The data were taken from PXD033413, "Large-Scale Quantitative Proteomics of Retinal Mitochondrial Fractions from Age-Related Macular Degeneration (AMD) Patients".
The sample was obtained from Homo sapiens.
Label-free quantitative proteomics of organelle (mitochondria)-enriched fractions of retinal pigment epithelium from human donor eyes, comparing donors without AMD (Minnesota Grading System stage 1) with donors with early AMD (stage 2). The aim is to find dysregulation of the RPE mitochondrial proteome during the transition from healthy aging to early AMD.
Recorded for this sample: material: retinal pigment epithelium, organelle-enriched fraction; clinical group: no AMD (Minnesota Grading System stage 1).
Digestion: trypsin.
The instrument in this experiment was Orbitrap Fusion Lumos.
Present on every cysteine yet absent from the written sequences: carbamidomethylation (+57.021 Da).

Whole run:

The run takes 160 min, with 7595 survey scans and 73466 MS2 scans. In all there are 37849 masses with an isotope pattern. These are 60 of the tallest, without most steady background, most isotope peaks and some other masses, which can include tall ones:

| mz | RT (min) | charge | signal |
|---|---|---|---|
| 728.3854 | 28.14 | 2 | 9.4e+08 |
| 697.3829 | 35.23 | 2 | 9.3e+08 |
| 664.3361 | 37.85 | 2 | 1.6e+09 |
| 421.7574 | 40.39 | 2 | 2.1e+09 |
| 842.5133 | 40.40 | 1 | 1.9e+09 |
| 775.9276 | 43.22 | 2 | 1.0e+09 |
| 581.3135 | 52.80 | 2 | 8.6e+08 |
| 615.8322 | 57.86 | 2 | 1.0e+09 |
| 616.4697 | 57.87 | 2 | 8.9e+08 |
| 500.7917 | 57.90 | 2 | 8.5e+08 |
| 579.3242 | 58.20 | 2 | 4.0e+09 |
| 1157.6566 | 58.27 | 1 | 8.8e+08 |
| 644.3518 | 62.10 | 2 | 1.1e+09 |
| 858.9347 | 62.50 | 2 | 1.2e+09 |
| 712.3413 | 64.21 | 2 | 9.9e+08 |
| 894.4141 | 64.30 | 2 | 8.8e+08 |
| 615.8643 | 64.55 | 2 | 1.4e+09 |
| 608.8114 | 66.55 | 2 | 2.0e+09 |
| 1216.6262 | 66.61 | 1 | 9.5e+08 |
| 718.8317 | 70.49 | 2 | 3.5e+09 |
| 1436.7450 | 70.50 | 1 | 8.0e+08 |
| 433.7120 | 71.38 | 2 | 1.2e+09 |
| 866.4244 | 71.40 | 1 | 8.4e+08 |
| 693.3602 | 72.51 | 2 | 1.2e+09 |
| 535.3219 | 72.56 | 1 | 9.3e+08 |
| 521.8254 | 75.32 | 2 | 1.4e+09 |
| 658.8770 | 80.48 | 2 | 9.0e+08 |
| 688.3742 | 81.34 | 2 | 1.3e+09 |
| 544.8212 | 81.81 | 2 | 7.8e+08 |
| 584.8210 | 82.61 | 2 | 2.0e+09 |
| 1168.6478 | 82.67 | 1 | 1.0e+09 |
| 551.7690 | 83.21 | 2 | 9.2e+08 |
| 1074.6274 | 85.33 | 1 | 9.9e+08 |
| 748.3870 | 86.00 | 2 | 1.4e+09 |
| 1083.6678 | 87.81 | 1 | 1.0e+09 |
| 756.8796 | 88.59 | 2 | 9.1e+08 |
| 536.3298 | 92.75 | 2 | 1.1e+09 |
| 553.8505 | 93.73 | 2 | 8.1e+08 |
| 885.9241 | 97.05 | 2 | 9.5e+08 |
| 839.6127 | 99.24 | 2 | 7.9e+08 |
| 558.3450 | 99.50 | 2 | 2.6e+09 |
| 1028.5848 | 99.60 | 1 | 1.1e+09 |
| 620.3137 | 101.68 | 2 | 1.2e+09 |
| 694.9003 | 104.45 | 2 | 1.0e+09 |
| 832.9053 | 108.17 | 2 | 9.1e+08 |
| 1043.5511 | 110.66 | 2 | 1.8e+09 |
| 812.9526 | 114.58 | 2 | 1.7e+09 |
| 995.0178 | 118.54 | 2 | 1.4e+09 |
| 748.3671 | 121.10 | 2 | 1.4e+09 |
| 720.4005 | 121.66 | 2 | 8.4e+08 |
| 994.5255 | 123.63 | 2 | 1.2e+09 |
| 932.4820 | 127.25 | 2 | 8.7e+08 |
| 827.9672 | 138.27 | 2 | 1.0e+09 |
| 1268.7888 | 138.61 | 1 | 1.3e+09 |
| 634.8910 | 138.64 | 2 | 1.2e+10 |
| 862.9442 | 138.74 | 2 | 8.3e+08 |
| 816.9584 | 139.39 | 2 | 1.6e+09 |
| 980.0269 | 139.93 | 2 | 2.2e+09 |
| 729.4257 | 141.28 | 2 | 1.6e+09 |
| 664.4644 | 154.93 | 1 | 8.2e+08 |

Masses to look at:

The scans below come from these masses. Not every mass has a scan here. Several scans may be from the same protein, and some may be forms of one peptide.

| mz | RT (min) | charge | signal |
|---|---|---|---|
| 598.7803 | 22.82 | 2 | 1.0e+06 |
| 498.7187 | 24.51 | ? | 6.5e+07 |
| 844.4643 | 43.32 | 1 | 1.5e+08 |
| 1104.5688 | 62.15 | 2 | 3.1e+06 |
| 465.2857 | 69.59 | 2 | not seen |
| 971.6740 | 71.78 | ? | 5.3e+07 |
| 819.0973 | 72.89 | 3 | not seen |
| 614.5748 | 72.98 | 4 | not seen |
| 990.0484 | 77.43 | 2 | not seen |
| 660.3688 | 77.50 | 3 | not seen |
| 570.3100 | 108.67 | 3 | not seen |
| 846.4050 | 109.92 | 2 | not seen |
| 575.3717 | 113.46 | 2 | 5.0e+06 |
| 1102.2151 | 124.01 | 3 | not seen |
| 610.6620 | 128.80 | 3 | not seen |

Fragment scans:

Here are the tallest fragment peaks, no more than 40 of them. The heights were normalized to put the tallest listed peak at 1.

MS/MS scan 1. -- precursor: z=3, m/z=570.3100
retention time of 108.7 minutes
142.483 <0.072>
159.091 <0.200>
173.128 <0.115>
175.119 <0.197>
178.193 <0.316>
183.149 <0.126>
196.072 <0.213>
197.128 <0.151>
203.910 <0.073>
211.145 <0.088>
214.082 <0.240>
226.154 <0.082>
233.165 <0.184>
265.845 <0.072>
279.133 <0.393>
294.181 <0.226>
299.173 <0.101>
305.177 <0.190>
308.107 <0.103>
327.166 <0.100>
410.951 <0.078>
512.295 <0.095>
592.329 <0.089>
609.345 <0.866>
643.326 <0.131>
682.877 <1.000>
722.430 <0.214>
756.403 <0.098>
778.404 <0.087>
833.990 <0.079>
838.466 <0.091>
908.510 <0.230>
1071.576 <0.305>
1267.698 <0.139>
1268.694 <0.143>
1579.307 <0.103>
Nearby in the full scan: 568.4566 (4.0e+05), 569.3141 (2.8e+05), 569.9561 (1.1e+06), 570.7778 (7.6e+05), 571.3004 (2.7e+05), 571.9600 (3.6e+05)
Hits:
  GSSLPPVYWLPSIHR, probability 99%
Protein: DENN domain-containing protein 11 (DENND11, A4D1U4)
Explained peaks:
175.12,y1
512.30,y4
609.35,y5
305.18,y5^2
722.43,y6
908.51,y7
1071.58,y8
1267.70,y10
682.88,y11^2
214.08,b3-H2O
327.17,b4-H2O
183.15,int. LP-CO
197.13,int. PV
211.15,int. LP
294.18,int. PPV
643.33,int. PPVYW
756.40,int. PPVYWL
159.09,immonium W
1268.69,y10 13C

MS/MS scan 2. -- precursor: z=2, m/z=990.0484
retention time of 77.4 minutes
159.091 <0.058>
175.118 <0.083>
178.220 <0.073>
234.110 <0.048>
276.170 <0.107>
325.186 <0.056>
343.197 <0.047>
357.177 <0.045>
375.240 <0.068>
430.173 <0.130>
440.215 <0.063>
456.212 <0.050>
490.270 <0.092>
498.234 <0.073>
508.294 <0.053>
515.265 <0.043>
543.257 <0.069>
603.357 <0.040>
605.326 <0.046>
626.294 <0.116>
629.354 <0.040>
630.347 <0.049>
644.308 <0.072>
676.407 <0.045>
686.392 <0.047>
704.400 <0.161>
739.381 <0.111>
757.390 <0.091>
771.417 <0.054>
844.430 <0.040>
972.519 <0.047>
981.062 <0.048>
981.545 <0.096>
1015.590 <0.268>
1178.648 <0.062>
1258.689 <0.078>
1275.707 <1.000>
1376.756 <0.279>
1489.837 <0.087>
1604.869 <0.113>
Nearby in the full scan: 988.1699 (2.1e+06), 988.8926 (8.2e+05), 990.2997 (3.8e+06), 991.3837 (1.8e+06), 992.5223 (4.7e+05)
Hits:
  FKVDLTPYPTISSINKR, probability 99%
Protein: Maleylacetoacetate isomerase (GSTZ1, O43708)
Explained peaks:
175.12,y1
1015.59,y9
508.29,y9^2
1178.65,y10
1376.76,y12
1489.84,y13
1604.87,y14
276.17,b2
375.24,b3
490.27,b4
603.36,b5
704.40,b6
1275.71,b11
686.39,b6-H2O
1258.69,b11-NH3
629.35,b11-H2O^2
676.41,a6
981.06,precursor-H2O^2
981.55,precursor-NH3^2
343.20,int. KVD

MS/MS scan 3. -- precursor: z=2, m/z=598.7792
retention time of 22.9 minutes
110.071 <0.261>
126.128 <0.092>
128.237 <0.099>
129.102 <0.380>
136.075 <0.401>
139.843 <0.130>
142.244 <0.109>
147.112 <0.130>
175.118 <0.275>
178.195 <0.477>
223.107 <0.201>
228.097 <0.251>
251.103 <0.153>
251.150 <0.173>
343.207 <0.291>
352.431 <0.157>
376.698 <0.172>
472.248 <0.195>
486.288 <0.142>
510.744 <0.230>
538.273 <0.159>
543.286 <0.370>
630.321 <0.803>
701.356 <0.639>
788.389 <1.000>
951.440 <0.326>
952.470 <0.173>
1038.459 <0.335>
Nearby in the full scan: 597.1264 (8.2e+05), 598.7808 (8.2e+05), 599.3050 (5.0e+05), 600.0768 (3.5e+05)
Hits:
  ASSYSASAEPAR, probability 99%
Protein: Enoyl-[acyl-carrier-protein] reductase, mitochondrial (MECR, Q9BV79)
Explained peaks:
175.12,y1
343.21,y3
472.25,y4
543.29,y5
630.32,y6
701.36,y7
788.39,y8
951.44,y9
510.74,y10-H2O^2
228.10,b3-H2O
223.11,int. SY-CO
251.10,int. SY
136.08,immonium Y

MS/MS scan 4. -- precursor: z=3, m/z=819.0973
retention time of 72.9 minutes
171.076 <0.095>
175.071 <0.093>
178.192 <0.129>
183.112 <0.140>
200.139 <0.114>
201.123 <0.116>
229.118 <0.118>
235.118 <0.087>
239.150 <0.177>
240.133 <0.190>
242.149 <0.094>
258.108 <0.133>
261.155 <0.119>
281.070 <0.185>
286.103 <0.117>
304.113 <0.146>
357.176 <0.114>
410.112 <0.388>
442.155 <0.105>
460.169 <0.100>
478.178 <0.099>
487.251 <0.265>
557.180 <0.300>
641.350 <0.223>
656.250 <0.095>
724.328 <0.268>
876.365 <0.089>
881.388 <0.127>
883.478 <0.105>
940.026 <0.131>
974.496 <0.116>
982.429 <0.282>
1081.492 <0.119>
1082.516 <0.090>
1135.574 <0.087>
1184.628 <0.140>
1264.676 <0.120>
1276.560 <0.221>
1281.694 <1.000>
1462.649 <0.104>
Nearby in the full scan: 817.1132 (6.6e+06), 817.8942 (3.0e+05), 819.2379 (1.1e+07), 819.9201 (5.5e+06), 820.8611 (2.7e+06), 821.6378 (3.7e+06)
Hits:
  SSTSDVLDIQKPPLSHQTFLNK, probability 90%
Protein: Tyrosine-protein phosphatase non-receptor type 13 (PTPN13, Q12923)
Explained peaks:
261.16,y2
974.50,y8
1184.63,y10
1281.69,y11
641.35,y11^2
883.48,y15^2
940.03,y16^2
175.07,b2
478.18,b5
1264.68,y11-NH3
258.11,b3-H2O
460.17,b5-H2O
286.10,int. TSD-H2O
304.11,int. TSD
357.18,int. DIQ

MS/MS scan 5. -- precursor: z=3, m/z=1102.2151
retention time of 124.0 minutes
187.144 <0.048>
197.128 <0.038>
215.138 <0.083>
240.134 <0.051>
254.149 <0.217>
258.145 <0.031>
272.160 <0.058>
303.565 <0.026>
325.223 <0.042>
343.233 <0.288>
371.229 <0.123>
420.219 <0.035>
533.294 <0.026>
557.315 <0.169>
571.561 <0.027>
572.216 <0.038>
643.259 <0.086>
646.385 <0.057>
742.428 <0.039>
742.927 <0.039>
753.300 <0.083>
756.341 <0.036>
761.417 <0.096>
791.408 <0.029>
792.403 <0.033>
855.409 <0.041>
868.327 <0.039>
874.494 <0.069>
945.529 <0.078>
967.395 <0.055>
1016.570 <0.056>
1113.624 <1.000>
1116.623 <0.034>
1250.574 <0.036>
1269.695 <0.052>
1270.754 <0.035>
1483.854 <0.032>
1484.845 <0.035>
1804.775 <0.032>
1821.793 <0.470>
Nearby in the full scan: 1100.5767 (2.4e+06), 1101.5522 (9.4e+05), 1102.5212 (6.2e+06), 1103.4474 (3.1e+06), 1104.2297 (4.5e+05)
Hits: no reliable match

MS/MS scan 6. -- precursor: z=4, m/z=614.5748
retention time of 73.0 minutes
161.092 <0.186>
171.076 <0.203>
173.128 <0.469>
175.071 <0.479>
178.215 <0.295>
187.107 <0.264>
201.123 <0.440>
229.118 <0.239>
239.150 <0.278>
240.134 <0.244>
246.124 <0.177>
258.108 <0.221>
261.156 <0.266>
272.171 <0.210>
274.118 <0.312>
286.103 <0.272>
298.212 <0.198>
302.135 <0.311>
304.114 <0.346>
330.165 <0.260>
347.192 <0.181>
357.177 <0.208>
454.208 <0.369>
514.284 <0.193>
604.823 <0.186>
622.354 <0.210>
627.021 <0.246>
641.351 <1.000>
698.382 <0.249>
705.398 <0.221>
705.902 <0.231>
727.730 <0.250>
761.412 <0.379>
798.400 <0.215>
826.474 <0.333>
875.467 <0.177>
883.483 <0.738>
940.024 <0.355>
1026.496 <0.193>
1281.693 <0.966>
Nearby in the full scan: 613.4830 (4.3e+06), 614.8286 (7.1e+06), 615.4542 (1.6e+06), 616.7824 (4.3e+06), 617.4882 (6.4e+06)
Same neutral mass as scan 4, at another charge and at about the same time. The peaks in common include scan 4's b2, y2, y11, y11^2, y15^2 and y16^2.
Hits:
  SSTSDVLDIQKPPLSHQTFLNK, probability 90%
Protein: Tyrosine-protein phosphatase non-receptor type 13 (PTPN13, Q12923)
Explained peaks:
261.16,y2
622.35,y5
1281.69,y11
641.35,y11^2
705.40,y12^2
883.48,y15^2
940.02,y16^2
627.02,y16^3
698.38,y18^3
175.07,b2
258.11,b3-H2O
286.10,int. TSD-H2O
302.14,int. SDV
304.11,int. TSD
357.18,int. DIQ
705.90,y12^2 13C

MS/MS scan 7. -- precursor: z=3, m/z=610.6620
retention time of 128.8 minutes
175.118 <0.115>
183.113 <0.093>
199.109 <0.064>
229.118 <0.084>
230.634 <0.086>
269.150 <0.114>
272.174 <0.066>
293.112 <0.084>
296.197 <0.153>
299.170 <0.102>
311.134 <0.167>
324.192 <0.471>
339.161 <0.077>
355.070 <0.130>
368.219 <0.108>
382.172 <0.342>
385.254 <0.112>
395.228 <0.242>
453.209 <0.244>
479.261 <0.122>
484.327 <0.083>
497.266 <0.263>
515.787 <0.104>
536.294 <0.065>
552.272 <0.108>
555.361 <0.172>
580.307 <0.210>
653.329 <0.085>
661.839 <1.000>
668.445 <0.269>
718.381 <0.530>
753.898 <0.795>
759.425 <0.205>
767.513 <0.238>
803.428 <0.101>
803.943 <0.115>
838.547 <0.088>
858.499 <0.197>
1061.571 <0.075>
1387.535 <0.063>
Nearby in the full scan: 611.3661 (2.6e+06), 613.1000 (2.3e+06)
Hits:
  (pyro)-QLVAIYEVLKDDERR, probability 99%
Protein: DnaJ homolog subfamily C member 1 (DNAJC1, Q96KC8)
Explained peaks:
175.12,y1
230.63,y3^2
515.79,y8^2
580.31,y9^2
661.84,y10^2
718.38,y11^2
753.90,y12^2
803.43,y13^2
324.19,b3
395.23,b4
653.33,y10-NH3^2
296.20,a3
229.12,int. EV
293.11,int. YE

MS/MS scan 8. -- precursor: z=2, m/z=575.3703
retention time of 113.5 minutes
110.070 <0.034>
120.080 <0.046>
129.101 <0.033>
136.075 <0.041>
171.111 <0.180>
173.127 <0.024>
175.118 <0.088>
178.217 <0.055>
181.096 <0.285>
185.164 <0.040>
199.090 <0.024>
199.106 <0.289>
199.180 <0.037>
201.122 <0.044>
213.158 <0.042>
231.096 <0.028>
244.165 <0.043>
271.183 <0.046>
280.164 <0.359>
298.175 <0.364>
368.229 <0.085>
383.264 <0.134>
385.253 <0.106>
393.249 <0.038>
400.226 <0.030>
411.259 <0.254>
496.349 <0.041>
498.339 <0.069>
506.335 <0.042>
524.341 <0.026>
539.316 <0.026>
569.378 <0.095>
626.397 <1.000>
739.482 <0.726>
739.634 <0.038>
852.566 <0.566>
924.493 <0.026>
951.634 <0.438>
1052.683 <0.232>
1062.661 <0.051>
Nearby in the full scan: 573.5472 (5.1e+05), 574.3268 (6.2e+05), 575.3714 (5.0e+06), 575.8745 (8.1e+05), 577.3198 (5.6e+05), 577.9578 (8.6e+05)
Hits:
  PTVLLGALPLR, probability 99%
Protein: Phosphatidylglycerophosphatase and protein-tyrosine phosphatase 1 (PTPMT1, Q8WUK0)
Explained peaks:
175.12,y1
385.25,y3
498.34,y4
569.38,y5
626.40,y6
739.48,y7
852.57,y8
951.63,y9
1052.68,y10
199.11,b2
298.18,b3
411.26,b4
524.34,b5
368.23,y3-NH3
181.10,b2-H2O
280.16,b3-H2O
393.25,b4-H2O
506.34,b5-H2O
171.11,a2
383.26,a4
496.35,a5
173.13,int. TV-CO
185.16,int. VL-CO
201.12,int. TV
213.16,int. VL

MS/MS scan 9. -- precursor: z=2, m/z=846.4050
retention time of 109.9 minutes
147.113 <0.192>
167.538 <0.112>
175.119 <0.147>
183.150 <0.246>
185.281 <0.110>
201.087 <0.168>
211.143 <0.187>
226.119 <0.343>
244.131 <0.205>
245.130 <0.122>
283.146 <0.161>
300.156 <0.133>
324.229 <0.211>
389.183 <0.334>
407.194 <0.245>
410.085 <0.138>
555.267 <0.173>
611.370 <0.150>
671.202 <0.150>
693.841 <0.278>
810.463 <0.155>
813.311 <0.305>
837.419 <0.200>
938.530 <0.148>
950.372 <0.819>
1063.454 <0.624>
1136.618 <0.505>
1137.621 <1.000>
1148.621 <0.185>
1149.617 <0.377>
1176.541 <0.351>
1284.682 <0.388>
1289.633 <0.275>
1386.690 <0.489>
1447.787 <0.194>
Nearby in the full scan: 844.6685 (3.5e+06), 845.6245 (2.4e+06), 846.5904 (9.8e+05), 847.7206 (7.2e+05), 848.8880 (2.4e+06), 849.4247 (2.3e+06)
Hits:
  ASFPILLHMMCSER, probability 99%
Protein: Inositol 1,4,5-trisphosphate-gated calcium channel ITPR2 (ITPR2, Q14571)
Explained peaks:
175.12,y1
813.31,y6
950.37,y7
1063.45,y8
1176.54,y9
1289.63,y10
1386.69,y11
693.84,y11^2
611.37,b6-H2O
837.42,precursor-H2O^2
324.23,int. PIL

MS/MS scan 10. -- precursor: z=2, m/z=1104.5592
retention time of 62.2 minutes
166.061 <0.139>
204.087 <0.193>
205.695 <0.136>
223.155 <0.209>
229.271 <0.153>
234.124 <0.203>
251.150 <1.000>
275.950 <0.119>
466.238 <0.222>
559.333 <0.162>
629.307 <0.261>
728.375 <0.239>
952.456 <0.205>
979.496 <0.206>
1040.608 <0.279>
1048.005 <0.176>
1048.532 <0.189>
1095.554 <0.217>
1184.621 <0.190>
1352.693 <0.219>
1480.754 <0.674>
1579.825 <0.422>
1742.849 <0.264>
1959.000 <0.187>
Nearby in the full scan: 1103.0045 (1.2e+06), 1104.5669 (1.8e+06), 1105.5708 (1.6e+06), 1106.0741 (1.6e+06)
Hits:
  LHNTYVGASEKETELEFLK, probability 90%
Protein: Tyrosine-protein phosphatase non-receptor type 13 (PTPN13, Q12923)
Explained peaks:
1352.69,y11
1480.75,y13
1579.83,y14
979.50,y17^2
1048.01,y18^2
251.15,b2
466.24,b4
629.31,b5
728.38,b6
223.16,a2
1095.55,precursor-H2O^2

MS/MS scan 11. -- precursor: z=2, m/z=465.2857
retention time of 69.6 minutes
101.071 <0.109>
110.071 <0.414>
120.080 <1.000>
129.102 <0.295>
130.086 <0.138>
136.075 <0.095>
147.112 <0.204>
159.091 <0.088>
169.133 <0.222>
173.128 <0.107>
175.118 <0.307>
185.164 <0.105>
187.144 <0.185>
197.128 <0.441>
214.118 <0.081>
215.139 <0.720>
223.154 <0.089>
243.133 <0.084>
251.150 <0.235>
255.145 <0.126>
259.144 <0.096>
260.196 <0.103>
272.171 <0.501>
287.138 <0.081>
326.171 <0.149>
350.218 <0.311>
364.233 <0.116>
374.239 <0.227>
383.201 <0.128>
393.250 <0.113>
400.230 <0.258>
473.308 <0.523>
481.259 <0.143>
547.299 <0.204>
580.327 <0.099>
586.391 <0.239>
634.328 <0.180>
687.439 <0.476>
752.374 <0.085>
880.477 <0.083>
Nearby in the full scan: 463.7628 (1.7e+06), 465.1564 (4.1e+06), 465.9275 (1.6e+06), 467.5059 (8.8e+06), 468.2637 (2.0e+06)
Hits:
  EITLVNLK, probability 99%
Protein: Tyrosine-protein phosphatase non-receptor type 13 (PTPN13, Q12923)
Explained peaks:
147.11,y1
260.20,y2
374.24,y3
473.31,y4
586.39,y5
687.44,y6
243.13,b2
129.10,y1-H2O
130.09,y1-NH3
326.17,b3-H2O
215.14,a2
Probably mixed in: VLHMVGDKPVFSFQPR, charge 4, m/z 465.00; its peaks: y1 175.12, y2 272.17, b3 350.22, y3 400.23, b4 481.26, y4 547.30, b5 580.33, y5 634.33, b7 752.37

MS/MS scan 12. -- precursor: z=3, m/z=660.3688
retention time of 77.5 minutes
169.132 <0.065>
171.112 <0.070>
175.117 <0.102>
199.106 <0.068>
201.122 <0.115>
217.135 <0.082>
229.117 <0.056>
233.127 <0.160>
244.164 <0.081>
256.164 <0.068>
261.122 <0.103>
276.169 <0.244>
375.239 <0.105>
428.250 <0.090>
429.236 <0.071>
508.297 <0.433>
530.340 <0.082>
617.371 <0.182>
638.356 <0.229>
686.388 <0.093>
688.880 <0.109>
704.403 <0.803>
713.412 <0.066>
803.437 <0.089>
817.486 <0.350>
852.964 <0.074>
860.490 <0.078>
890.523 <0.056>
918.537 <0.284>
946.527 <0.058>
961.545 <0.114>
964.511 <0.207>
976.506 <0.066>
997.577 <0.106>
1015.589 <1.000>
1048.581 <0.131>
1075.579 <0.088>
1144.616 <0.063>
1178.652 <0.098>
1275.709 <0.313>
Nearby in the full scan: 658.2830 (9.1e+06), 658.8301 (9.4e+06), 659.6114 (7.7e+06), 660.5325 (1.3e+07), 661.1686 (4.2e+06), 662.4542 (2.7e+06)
The same neutral mass as scan 2, at another charge and at about the same time. Recurring here: scan 2's b2, b3, b6, b11, y1, y9, y9^2 and y10.
Hits:
  FKVDLTPYPTISSINKR, probability 99%
Protein: Maleylacetoacetate isomerase (GSTZ1, O43708)
Explained peaks:
175.12,y1
530.34,y4
617.37,y5
817.49,y7
918.54,y8
1015.59,y9
508.30,y9^2
1178.65,y10
688.88,y12^2
276.17,b2
375.24,b3
704.40,b6
964.51,b8
1275.71,b11
638.36,b11^2
997.58,y9-H2O
686.39,b6-H2O
1144.62,b10-H2O
171.11,int. TP-CO
199.11,int. TP
201.12,int. IS
229.12,int. DL
233.13,int. PY-CO
261.12,int. PY
429.24,int. VDLT

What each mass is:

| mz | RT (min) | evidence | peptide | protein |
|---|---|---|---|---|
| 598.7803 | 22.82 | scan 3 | ASSYSASAEPAR | MECR |
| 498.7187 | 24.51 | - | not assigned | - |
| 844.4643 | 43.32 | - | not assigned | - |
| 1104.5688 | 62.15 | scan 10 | LHNTYVGASEKETELEFLK | PTPN13 |
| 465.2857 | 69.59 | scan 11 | EITLVNLK | PTPN13 |
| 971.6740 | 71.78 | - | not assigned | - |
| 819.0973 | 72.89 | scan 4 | SSTSDVLDIQKPPLSHQTFLNK | PTPN13 |
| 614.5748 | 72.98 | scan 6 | SSTSDVLDIQKPPLSHQTFLNK | PTPN13 |
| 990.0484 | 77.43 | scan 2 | FKVDLTPYPTISSINKR | GSTZ1 |
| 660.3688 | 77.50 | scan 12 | FKVDLTPYPTISSINKR | GSTZ1 |
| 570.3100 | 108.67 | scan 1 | GSSLPPVYWLPSIHR | DENND11 |
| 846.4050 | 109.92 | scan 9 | ASFPILLHMMCSER | ITPR2 |
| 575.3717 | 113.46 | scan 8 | PTVLLGALPLR | PTPMT1 |
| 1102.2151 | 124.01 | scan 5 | not assigned | - |
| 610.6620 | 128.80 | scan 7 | (pyro)-QLVAIYEVLKDDERR | DNAJC1 |

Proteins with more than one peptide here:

- Scans 4, 6, 10 and 11: 3 peptides of Tyrosine-protein phosphatase non-receptor type 13 (PTPN13, Q12923). These scans cover residues 214-235, 750-768 and 1090-1097 of its 2485 residues.